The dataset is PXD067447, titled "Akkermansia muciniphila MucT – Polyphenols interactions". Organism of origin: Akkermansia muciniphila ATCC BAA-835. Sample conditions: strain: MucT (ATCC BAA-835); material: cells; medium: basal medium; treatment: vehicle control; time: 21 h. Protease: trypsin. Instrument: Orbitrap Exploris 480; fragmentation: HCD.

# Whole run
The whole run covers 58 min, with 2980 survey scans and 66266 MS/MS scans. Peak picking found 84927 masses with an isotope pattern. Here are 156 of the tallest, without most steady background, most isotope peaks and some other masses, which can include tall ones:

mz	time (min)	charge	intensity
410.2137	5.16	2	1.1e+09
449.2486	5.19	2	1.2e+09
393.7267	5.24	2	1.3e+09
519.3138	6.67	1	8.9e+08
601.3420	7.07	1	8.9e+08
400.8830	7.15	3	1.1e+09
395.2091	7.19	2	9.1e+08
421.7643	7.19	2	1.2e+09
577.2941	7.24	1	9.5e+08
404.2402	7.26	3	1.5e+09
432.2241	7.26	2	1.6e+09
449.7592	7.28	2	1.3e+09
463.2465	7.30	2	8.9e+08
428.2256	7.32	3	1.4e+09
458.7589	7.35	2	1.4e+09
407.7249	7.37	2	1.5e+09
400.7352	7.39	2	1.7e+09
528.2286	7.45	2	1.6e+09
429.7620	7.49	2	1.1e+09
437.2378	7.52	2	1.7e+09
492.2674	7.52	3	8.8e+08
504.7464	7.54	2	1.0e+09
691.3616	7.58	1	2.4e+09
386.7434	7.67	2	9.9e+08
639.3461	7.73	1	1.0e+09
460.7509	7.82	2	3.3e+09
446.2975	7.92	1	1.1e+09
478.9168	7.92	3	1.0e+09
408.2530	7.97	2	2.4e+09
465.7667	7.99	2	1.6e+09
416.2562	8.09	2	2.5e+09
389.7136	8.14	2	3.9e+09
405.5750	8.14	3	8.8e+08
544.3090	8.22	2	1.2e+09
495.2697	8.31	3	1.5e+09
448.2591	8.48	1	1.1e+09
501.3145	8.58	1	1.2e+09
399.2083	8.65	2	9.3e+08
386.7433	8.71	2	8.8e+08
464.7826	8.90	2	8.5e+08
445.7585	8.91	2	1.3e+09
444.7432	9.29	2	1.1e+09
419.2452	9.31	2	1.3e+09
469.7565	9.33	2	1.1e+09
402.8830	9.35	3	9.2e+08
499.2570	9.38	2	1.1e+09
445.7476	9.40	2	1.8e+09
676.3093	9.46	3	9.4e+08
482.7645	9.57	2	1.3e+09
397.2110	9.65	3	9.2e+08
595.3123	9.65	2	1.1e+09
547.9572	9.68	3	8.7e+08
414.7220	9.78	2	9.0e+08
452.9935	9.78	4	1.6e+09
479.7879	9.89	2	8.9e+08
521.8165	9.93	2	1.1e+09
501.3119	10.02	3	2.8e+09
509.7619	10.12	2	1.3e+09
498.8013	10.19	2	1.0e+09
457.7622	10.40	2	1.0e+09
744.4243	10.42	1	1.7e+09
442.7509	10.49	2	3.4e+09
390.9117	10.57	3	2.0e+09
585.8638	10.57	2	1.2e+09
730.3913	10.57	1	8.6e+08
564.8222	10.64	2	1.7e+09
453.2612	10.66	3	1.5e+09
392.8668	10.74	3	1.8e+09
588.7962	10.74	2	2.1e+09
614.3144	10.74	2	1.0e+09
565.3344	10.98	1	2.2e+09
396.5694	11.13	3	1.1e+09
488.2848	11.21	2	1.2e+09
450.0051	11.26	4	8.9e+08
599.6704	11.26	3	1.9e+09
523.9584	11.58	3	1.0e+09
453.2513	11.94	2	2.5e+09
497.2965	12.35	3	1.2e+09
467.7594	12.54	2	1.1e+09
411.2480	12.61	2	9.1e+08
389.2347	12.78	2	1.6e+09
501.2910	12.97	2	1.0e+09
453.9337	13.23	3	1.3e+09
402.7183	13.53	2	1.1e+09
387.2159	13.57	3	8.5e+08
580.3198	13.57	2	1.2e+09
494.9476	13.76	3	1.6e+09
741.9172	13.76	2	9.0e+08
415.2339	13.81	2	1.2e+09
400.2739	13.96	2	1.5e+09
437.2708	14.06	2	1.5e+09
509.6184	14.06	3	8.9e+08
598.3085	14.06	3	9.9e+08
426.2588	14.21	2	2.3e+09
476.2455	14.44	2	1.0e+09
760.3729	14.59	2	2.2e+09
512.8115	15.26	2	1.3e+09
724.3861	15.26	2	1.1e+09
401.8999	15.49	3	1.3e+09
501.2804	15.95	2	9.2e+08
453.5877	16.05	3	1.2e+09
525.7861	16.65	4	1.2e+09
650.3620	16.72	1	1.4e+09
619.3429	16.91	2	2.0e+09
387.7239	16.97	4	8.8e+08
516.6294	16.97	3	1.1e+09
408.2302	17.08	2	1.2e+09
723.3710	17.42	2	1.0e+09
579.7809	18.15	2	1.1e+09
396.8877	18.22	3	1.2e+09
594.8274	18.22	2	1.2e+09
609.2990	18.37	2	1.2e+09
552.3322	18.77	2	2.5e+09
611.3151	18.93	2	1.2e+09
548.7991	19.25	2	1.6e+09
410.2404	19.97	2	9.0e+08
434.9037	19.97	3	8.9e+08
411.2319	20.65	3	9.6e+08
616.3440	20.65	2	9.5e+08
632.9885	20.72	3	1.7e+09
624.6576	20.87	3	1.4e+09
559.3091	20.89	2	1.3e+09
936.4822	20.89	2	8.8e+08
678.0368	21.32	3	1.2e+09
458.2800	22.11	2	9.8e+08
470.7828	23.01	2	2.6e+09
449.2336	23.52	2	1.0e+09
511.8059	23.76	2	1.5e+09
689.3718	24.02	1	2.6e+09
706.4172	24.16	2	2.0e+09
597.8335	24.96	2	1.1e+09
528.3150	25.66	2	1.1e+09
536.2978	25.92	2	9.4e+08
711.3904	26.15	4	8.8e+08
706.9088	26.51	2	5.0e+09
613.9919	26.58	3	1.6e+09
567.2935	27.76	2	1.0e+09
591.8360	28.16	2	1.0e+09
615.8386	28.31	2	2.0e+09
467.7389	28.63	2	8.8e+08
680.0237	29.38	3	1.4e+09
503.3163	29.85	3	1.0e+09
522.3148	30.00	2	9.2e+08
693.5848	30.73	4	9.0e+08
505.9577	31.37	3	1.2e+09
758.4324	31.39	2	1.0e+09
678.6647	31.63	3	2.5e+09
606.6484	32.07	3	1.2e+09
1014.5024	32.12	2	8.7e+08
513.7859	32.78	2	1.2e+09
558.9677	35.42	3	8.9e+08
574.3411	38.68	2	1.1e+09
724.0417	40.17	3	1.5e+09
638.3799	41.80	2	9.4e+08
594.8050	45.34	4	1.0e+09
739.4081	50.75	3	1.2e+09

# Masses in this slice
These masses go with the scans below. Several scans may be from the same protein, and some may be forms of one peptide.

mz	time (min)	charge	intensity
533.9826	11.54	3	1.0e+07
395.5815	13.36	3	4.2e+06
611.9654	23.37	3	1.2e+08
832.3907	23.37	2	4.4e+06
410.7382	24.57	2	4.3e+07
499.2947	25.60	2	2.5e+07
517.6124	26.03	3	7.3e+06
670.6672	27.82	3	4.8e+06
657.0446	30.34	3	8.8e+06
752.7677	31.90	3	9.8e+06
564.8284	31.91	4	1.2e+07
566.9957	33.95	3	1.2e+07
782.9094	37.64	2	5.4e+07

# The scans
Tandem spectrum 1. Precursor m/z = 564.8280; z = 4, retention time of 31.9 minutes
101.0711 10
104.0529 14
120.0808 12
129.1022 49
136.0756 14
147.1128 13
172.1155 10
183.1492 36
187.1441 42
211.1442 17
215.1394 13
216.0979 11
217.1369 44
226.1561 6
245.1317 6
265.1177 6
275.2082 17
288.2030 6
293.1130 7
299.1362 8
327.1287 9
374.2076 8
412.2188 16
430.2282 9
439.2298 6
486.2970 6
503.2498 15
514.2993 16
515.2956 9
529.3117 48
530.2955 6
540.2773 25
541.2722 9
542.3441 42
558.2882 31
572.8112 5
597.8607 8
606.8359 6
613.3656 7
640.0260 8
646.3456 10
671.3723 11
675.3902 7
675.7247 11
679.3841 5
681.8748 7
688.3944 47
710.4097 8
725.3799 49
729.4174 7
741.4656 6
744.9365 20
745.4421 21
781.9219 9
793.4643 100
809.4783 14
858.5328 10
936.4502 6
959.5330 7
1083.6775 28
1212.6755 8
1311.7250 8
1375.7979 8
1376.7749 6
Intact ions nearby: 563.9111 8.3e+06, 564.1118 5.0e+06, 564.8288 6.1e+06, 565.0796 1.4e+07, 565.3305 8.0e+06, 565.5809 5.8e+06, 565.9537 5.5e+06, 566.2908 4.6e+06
Fragment annotation: 793.4643 [y13(2+)], 129.1022 [y1-18], 529.3117 [y13(3+)], 688.3944 [y11(2+)], 542.3441 [y9(2+)], 187.1441 [a2], 183.1492 [IP-28 internal], 558.2882 [b6], 1083.6775 [y9], 540.2773 [b6-18], 745.4421 [y6], 744.9365 [y12(2+)], 211.1442 [IP internal], 275.2082 [y2], 412.2188 [b4-18], 503.2498 [PIYE internal], 136.0756 [Y immonium], 147.1128 [y1], 215.1394 [b2], 671.3723 [b7], 216.0979 [QS internal], 858.5328 [y7], 101.0711 [Q immonium], 430.2282 [b4], 374.2076 [PIY internal], 597.8607 [y10-18(2+)], 710.4097 [PKLEEL internal], 293.1130 [YE internal], 265.1177 [YE-28 internal], 226.1561 [PK internal], 530.2955 [a6], 679.3841 [y11-18(2+)]
Best match: TLQSGAIPIYEPKLEELVKK (very strong, 99%)
Source protein: UDP-glucose 6-dehydrogenase (Amuc_1435, B2UKY4)

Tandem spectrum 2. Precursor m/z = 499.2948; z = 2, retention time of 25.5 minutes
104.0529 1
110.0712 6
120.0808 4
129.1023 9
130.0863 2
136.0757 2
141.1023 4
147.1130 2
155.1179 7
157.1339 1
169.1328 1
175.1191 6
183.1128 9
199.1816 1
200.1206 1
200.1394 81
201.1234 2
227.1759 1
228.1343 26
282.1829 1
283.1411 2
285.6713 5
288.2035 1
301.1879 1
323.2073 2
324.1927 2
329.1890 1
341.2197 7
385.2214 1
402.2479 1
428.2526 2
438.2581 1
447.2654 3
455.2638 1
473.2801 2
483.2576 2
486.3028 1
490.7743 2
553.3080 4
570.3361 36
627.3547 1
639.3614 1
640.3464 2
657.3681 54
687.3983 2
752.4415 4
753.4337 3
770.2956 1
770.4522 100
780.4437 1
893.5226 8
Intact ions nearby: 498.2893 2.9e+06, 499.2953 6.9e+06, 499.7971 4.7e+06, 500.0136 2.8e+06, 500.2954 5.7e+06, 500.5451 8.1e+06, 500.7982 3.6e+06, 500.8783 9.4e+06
Fragment annotation: 770.4522 [y7], 200.1394 [a2], 657.3681 [y6], 570.3361 [y5], 228.1343 [b2], 183.1128 [LS-18 internal], 341.2197 [b3], 175.1191 [y1], 285.6713 [y5(2+)], 553.3080 [y5-17], 752.4415 [y7-18], 640.3464 [y6-17], 473.2801 [y4], 201.1234 [LS internal], 324.1927 [b3-17], 283.1411 [PAN internal], 428.2526 [b4], 323.2073 [b3-18], 288.2035 [y2], 385.2214 [y3-17], 639.3614 [y6-18], 199.1816 [IL-28 internal], 402.2479 [y3], 329.1890 [y6(2+)], 227.1759 [IL internal]
Best match: NILSPANLR (moderate, 75%); or NILSPANIR (very weak, 20%)
Source protein: UDP-glucose 6-dehydrogenase (Amuc_1435, B2UKY4)

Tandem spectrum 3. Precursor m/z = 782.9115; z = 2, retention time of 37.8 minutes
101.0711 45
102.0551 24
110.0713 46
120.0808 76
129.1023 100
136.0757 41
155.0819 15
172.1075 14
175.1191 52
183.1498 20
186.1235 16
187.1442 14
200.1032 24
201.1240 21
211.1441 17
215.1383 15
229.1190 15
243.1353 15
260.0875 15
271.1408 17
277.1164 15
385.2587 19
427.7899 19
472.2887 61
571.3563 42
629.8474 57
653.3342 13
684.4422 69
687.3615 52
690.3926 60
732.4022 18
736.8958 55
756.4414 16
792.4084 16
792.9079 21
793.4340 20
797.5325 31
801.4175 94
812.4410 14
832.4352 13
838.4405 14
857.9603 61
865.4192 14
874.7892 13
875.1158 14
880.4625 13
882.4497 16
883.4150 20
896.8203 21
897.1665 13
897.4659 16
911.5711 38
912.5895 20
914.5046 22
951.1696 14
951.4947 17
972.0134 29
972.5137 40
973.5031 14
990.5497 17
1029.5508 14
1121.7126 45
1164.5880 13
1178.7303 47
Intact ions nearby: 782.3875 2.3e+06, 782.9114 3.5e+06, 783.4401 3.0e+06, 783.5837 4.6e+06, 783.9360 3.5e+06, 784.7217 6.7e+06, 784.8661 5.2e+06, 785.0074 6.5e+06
Fragment annotation: no assignments
Best match: no reliable match
Some peaks fit a peptide that may have been co-isolated: SGDQGPLNIIVSPLR, charge 2, m/z 783.44; its peaks: 175.1191 [y1], 260.0875 [b3], 385.2587 [y3], 472.2887 [y4], 571.3563 [y5], 684.4422 [y6], 911.5711 [y8], 1178.7303 [y11]

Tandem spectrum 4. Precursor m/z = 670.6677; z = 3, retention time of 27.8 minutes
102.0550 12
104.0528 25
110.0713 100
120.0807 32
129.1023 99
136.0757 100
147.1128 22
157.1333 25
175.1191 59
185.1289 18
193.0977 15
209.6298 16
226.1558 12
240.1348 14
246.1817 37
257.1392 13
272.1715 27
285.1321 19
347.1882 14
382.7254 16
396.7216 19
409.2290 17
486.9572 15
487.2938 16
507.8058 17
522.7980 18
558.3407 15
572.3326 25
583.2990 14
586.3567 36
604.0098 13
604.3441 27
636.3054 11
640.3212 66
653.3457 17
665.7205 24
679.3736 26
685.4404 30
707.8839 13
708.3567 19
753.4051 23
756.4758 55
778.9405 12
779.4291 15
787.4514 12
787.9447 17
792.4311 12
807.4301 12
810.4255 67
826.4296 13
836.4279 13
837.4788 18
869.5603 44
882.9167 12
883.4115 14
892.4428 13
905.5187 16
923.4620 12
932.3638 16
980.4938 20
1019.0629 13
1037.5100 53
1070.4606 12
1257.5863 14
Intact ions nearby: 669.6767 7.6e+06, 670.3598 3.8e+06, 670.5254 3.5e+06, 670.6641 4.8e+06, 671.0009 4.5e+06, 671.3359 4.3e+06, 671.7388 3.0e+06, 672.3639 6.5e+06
Fragment annotation: 136.0757 [Y immonium], 110.0713 [H immonium], 129.1023 [y1-18], 810.4255 [b8], 640.3212 [b6], 1037.5100 [y10], 246.1817 [y2], 586.3567 [y5], 120.0807 [F immonium], 753.4051 [b7], 147.1128 [y1], 980.4938 [y9], 285.1321 [b2], 883.4115 [b17(2+) M+1], 1257.5863 [y12], 583.2990 [b5], 257.1392 [a2], 836.4279 [y7], 923.4620 [y8], 226.1558 [PK internal], 882.9167 [b17(2+)]
Best match: HFLNAGLGYGGSCFPKDVK (very strong, 99%)
Source protein: UDP-glucose 6-dehydrogenase (Amuc_1435, B2UKY4)

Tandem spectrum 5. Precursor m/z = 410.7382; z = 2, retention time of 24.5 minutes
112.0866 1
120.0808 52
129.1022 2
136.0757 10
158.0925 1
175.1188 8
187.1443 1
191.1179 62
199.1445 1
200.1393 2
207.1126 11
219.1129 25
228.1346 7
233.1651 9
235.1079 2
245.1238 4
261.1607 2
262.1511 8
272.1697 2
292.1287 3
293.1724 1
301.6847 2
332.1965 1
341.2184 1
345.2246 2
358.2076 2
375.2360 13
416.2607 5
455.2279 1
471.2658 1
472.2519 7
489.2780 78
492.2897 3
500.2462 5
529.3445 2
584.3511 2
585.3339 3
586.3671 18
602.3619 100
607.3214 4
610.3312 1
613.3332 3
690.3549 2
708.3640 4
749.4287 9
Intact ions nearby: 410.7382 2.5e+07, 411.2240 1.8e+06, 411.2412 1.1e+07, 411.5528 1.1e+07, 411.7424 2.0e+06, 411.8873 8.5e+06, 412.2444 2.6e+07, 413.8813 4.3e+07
Fragment annotation: 602.3619 [y5], 489.2780 [y4], 191.1179 [a2], 120.0808 [F immonium], 219.1129 [b2], 375.2360 [y3], 749.4287 [y6], 233.1651 [FI-28 internal], 175.1188 [y1], 262.1511 [y2], 472.2519 [y4-17], 228.1346 [IN internal], 245.1238 [y2-17], 585.3339 [y5-17], 200.1393 [IN-28 internal], 301.6847 [y5(2+)], 584.3511 [y5-18], 261.1607 [FI internal], 358.2076 [y3-17], 471.2658 [y4-18], 158.0925 [y1-17], 332.1965 [b3], 293.1724 [y5-17(2+)], 341.2184 [INI internal], 112.0866 [R-17 immonium]
Best match: AFINISR (very strong, 98%)
Source protein: UDP-glucose 6-dehydrogenase (Amuc_1435, B2UKY4)

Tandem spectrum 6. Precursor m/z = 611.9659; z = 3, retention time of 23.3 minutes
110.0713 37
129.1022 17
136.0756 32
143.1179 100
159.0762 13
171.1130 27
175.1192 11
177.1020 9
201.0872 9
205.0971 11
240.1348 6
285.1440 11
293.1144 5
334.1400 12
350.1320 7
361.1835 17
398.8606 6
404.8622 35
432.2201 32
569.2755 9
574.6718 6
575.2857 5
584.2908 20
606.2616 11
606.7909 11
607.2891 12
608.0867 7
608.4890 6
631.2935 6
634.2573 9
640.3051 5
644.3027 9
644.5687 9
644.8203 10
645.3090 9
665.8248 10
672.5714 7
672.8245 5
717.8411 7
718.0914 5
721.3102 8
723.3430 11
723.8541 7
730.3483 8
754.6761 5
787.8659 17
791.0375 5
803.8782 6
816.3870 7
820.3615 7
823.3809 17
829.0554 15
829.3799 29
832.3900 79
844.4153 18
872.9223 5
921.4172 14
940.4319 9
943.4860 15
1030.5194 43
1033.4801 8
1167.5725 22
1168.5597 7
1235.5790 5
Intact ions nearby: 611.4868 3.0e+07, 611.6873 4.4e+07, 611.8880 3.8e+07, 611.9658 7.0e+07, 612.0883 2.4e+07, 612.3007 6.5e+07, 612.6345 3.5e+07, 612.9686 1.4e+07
Fragment annotation: 143.1179 [a2], 832.3900 [y15(2+)], 1030.5194 [y10], 110.0713 [H immonium], 136.0756 [Y immonium], 171.1130 [b2], 1167.5725 [y11], 584.2908 [y11(2+)], 844.4153 [y8], 823.3809 [y15-18(2+)], 943.4860 [y9], 334.1400 [GFE internal], 205.0971 [GF internal], 665.8248 [y12(2+)], 201.0872 [y2-18], 177.1020 [GF-28 internal], 730.3483 [y13(2+)], 803.8782 [y14(2+)], 631.2935 [y6], 575.2857 [y11-18(2+)], 872.9223 [b16(2+)], 293.1144 [EY internal]
Best match: AVGFEYHSVGRPSVEEA (very strong, 99%)
Source protein: UDP-glucose 6-dehydrogenase (Amuc_1435, B2UKY4)

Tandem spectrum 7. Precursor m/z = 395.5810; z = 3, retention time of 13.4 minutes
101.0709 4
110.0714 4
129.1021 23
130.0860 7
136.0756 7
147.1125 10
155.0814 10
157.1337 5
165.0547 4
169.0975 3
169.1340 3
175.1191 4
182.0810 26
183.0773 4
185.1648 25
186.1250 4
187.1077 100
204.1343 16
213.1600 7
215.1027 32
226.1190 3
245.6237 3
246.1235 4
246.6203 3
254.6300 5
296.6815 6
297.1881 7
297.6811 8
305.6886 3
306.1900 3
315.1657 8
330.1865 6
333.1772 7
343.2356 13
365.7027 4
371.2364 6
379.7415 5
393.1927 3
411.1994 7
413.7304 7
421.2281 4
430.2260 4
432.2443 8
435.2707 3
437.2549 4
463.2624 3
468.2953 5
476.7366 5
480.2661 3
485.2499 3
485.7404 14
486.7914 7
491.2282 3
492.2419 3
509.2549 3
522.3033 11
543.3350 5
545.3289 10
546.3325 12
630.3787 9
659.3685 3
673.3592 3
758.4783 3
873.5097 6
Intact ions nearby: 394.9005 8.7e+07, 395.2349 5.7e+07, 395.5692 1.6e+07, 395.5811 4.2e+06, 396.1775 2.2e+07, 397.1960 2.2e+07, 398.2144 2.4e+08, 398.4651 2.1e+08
Fragment annotation: 185.1648 [a2], 129.1021 [y1-18], 343.2356 [y3], 147.1125 [y1], 630.3787 [y6], 486.7914 [y9(2+)], 130.0860 [y1-17], 213.1600 [b2], 873.5097 [y8], 543.3350 [y10(2+)], 379.7415 [y7(2+)], 437.2549 [y8(2+)], 758.4783 [y7]
Best match: VIVDKSTVPVK (very strong, 99%)
Source protein: UDP-glucose 6-dehydrogenase (Amuc_1435, B2UKY4)

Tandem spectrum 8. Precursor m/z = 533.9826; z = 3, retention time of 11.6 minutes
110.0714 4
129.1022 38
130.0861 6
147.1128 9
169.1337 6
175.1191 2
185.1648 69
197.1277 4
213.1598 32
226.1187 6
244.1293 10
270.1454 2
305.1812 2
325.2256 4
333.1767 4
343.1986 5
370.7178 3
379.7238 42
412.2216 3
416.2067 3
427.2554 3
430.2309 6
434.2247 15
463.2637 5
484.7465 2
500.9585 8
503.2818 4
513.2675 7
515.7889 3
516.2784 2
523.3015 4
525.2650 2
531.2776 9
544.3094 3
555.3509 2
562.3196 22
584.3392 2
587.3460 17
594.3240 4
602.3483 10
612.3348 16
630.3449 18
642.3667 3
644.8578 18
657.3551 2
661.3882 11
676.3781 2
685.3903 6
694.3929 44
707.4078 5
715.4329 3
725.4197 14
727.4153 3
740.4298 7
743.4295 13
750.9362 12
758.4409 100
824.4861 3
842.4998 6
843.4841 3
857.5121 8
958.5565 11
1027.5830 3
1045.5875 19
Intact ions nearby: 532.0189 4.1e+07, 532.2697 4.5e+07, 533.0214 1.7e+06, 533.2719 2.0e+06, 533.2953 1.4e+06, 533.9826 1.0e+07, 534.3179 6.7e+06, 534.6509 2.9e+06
Against scan 7, the neutral mass is about 415.20 Da heavier. Recurring here: that scan's b2 and y1. Moved by the same mass, divided by the ion's charge: that scan's y3 to 758.4409 (y7 here), y6 to 1045.5875 (y10 here), y7(2+) to 587.3460 (y11(2+) here), y8(2+) to 644.8578 (y12(2+) here), y9(2+) to 694.3929 (y13(2+) here).
Fragment annotation: 758.4409 [y7], 185.1648 [a2], 694.3929 [y13(2+)], 379.7238 [y7(2+)], 129.1022 [y1-18], 213.1598 [b2], 562.3196 [y5], 1045.5875 [y10], 644.8578 [y12(2+)], 587.3460 [y11(2+)], 612.3348 [PVKTGE internal], 434.2247 [y4], 725.4197 [b7-18], 743.4295 [b7], 750.9362 [y14(2+)], 958.5565 [y9], 661.3882 [y6], 244.1293 [DK internal], 147.1128 [y1], 857.5121 [y8], 500.9585 [y14(3+)], 740.4298 [y7-18], 169.1337 [VP-28 internal], 685.3903 [y13-18(2+)], 430.2309 [VDKS internal], 130.0861 [y1-17], 842.4998 [b8], 463.2637 [y13(3+)], 343.1986 [VDK internal], 333.1767 [y3], 523.3015 [y10(2+)], 325.2256 [PVK internal], 197.1277 [VP internal], 824.4861 [b8-18], 544.3094 [y5-18], 715.4329 [a7], 370.7178 [y7-18(2+)], 1027.5830 [y10-18], 727.4153 [b14(2+)], 427.2554 [b4], 555.3509 [b5]
Best match: VIVDKSTVPVKTGEK (very strong, 99%)
Source protein: UDP-glucose 6-dehydrogenase (Amuc_1435, B2UKY4)

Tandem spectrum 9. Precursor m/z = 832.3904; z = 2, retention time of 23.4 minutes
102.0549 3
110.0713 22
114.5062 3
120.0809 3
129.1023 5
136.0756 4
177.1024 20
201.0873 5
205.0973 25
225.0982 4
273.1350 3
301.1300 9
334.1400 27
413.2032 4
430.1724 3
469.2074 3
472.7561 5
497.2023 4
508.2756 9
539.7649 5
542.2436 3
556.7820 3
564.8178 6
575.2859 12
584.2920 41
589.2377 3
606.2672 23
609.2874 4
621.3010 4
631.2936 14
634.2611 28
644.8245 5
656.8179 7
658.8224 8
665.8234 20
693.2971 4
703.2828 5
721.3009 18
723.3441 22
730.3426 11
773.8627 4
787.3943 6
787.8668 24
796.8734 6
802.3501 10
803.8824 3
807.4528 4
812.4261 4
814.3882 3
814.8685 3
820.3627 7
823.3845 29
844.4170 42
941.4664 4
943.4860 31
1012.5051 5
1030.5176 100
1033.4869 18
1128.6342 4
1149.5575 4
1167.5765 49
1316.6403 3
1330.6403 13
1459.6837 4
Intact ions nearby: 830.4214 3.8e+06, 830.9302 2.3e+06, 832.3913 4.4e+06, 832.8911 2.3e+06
Relative to scan 6, this peptide measures about 170.11 Da lighter. The two peak together, so the shorter may have broken off the longer in the ion source. The peaks in common include scan 6's y8, y9, y10, y11, y11(2+), y12(2+), y13(2+) and y14(2+). Moved by the same mass, divided by the ion's charge: that scan's b16(2+) to 787.8668 (b14(2+) here).
Fragment annotation: 1030.5176 [y10], 1167.5765 [y11], 844.4170 [y8], 584.2920 [y11(2+)], 943.4860 [y9], 823.3845 [precursor-18(2+)], 634.2611 [b5], 334.1400 [b3], 205.0973 [b2], 787.8668 [b14(2+)], 606.2672 [a5], 723.3441 [b13(2+)], 110.0713 [H immonium], 665.8234 [y12(2+)], 177.1024 [a2], 721.3009 [b6], 1033.4869 [b9], 631.2936 [y6], 1330.6403 [y12], 575.2859 [y11-18(2+)], 730.3426 [y13(2+)], 802.3501 [b7-18], 301.1300 [YH internal], 658.8224 [b12(2+)], 656.8179 [y12-18(2+)], 820.3627 [b7], 787.3943 [y7], 703.2828 [b6-18], 201.0873 [y2-18], 1012.5051 [y10-18], 609.2874 [b11(2+)], 136.0756 [Y immonium], 1459.6837 [y13], 1149.5575 [y11-18], 225.0982 [HS internal], 497.2023 [b4], 413.2032 [PSVE internal], 693.2971 [a6], 102.0549 [E immonium], 803.8824 [y14(2+)], 120.0809 [F immonium], 1316.6403 [b12], 430.1724 [EYH internal], 469.2074 [a4], 273.1350 [YH-28 internal], 542.2436 [PSVEE internal]
Best match: GFEYHSVGRPSVEEA (very strong, 99%)
Source protein: UDP-glucose 6-dehydrogenase (Amuc_1435, B2UKY4)

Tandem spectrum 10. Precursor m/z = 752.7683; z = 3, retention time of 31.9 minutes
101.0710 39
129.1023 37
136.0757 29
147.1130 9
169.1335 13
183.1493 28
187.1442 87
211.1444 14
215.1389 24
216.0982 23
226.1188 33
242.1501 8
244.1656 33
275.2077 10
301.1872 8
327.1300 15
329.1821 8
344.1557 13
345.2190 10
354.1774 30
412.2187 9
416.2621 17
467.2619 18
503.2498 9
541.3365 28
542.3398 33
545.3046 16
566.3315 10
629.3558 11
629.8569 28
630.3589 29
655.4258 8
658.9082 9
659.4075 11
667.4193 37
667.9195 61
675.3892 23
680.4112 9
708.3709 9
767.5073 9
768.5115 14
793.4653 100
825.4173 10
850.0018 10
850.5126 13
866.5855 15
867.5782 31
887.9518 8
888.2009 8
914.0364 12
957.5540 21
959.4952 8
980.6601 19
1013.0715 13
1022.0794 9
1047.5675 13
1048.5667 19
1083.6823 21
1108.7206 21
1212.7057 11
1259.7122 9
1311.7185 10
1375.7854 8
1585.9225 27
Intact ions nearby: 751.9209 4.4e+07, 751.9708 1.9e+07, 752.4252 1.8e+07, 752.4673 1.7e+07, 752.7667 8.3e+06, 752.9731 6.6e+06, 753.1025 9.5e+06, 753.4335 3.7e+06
The same neutral mass as scan 1, in a different charge state and at about the same time. Shared peaks include that scan's b2, y1, y2, y9, y9(2+) and y13(2+).
Fragment annotation: 793.4653 [y13(2+)], 187.1442 [a2], 101.0710 [Q immonium], 129.1023 [y1-18], 542.3398 [y9(2+)], 136.0757 [Y immonium], 1585.9225 [y13], 215.1389 [b2], 216.0982 [SGA internal], 1083.6823 [y9], 957.5540 [y17(2+)], 344.1557 [QSGA internal], 1013.0715 [y18-17(2+)], 914.0364 [y16(2+)], 850.0018 [y14(2+)], 275.2077 [y2], 503.2498 [PIYE internal], 412.2187 [b4-18], 147.1130 [y1], 1375.7854 [y11], 329.1821 [LQS internal], 242.1501 [GAI internal]
Best match: TLQSGAIPIYEPKLEELVKK (very strong, 99%)
Source protein: UDP-glucose 6-dehydrogenase (Amuc_1435, B2UKY4)

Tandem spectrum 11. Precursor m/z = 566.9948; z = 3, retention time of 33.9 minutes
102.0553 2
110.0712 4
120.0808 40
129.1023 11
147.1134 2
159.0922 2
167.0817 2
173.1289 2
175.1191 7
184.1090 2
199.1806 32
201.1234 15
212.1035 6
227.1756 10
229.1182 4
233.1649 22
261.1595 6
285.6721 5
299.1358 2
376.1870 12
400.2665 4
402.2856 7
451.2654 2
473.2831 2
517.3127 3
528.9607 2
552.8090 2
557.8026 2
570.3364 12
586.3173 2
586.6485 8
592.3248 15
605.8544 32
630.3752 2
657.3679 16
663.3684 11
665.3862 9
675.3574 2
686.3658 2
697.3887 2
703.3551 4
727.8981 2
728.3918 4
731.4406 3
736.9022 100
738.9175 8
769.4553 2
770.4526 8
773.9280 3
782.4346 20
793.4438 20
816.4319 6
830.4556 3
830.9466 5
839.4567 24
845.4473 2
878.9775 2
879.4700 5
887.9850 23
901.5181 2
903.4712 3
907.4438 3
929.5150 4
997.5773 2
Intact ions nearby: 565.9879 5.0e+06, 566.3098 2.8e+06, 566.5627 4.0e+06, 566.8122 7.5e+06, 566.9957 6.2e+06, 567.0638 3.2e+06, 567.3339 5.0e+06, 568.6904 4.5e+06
Fragment annotation: 736.9022 [y13(2+)], 120.0808 [F immonium], 605.8544 [y11(2+)], 199.1806 [a2], 233.1649 [IF-28 internal], 793.4438 [y14(2+)], 657.3679 [y6], 201.1234 [LS internal], 376.1870 [IFD internal], 570.3364 [y5], 663.3684 [y12(2+)], 227.1756 [b2], 770.4526 [y7], 175.1191 [y1], 261.1595 [IF internal], 816.4319 [b7], 285.6721 [y5(2+)], 929.5150 [b8], 728.3918 [y13-17(2+)], 727.8981 [y13-18(2+)], 473.2831 [y4], 997.5773 [y9], 697.3887 [b13-18(2+)], 173.1289 [LS-28 internal]
Best match: IIFDGRNILSPANLR (moderate, 75%); or IIFDGRNILSPANIR (very weak, 20%)
Source protein: UDP-glucose 6-dehydrogenase (Amuc_1435, B2UKY4)

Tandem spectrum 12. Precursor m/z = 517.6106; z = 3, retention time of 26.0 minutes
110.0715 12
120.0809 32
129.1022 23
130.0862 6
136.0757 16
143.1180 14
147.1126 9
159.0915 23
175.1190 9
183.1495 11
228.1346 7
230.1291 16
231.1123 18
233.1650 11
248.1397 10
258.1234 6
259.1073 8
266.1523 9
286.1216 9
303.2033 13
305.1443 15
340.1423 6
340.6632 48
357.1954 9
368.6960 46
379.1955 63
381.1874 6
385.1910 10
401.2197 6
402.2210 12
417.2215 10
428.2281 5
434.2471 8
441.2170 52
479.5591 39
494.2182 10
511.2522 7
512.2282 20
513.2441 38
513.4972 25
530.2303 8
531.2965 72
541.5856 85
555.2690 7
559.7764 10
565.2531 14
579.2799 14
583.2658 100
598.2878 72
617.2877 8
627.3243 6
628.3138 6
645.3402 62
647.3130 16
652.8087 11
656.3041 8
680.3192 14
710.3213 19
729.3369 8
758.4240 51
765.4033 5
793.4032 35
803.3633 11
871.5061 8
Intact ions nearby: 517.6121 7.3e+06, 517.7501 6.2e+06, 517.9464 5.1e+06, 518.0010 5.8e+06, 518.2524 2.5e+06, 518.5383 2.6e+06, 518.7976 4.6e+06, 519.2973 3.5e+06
Fragment annotation: 583.2658 [b6], 531.2965 [y5], 645.3402 [y6], 758.4240 [y7], 340.6632 [b7(2+)], 793.4032 [b8], 129.1022 [y1-18], 512.2282 [b5], 565.2531 [b6-18], 680.3192 [b7], 303.2033 [y3], 110.0715 [H immonium], 494.2182 [b5-18], 417.2215 [y4-17], 385.1910 [PMGV internal], 147.1126 [y1], 286.1216 [PMG internal], 266.1523 [y5(2+)], 434.2471 [y4], 871.5061 [y8], 555.2690 [a6], 628.3138 [y6-17], 340.1423 [b3], 130.0862 [y1-17], 381.1874 [HTAA internal], 765.4033 [a8]
Best match: AMHTAAPILNPMGVK (very strong, 99%)
Source protein: UDP-glucose 6-dehydrogenase (Amuc_1435, B2UKY4)

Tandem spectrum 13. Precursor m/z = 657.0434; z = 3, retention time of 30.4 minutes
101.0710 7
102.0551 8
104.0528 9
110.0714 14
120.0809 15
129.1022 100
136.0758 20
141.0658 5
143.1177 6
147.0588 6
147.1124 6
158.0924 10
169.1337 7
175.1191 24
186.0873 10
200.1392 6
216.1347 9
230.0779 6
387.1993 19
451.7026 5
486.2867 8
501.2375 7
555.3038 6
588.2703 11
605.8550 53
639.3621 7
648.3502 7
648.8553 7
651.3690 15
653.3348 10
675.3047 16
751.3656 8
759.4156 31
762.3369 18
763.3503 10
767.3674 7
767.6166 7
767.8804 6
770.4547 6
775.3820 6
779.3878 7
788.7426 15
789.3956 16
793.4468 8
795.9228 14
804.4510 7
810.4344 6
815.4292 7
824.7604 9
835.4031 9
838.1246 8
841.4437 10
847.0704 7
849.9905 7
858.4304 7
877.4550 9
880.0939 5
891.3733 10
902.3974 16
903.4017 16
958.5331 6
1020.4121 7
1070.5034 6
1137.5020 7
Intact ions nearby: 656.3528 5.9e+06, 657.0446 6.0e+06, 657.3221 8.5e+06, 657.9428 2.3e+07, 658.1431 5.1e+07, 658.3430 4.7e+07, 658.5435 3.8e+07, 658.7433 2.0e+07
Fragment annotation: 605.8550 [y11(2+)], 759.4156 [b6], 175.1191 [y1], 651.3690 [precursor-17(3+)], 120.0809 [F immonium], 158.0924 [y1-17], 793.4468 [y14(2+)], 639.3621 [y6-18], 849.9905 [y15(2+)], 770.4547 [y7]
Best match: NRIIFDGRNILSPANLR (moderate, 70%); or NRIIFDGRNILSPANIR (very weak, 20%)
Source protein: UDP-glucose 6-dehydrogenase (Amuc_1435, B2UKY4)

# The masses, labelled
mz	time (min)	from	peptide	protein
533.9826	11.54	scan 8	VIVDKSTVPVKTGEK	UDP-glucose 6-dehydrogenase (B2UKY4)
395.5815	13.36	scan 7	VIVDKSTVPVK	UDP-glucose 6-dehydrogenase (B2UKY4)
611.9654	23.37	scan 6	AVGFEYHSVGRPSVEEA	UDP-glucose 6-dehydrogenase (B2UKY4)
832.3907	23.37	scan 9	GFEYHSVGRPSVEEA	UDP-glucose 6-dehydrogenase (B2UKY4)
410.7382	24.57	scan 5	AFINISR	UDP-glucose 6-dehydrogenase (B2UKY4)
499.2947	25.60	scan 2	NILSPANLR (I or L uncertain)	UDP-glucose 6-dehydrogenase (B2UKY4)
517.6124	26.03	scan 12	AMHTAAPILNPMGVK	UDP-glucose 6-dehydrogenase (B2UKY4)
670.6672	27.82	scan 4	HFLNAGLGYGGSCFPKDVK	UDP-glucose 6-dehydrogenase (B2UKY4)
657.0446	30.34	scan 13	NRIIFDGRNILSPANLR (I or L uncertain)	UDP-glucose 6-dehydrogenase (B2UKY4)
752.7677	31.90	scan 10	TLQSGAIPIYEPKLEELVKK	UDP-glucose 6-dehydrogenase (B2UKY4)
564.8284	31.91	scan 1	TLQSGAIPIYEPKLEELVKK	UDP-glucose 6-dehydrogenase (B2UKY4)
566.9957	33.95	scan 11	IIFDGRNILSPANLR (I or L uncertain)	UDP-glucose 6-dehydrogenase (B2UKY4)
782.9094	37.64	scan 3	unlabelled	-

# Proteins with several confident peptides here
- Scans 1, 2, 4, 5, 6, 7, 8, 9, 10, 11, 12 and 13: 11 peptides of UDP-glucose 6-dehydrogenase (Amuc_1435, B2UKY4). These scans cover residues 38-57, 118-132, 251-276, 355-369 and 407-440 of its 440 residues.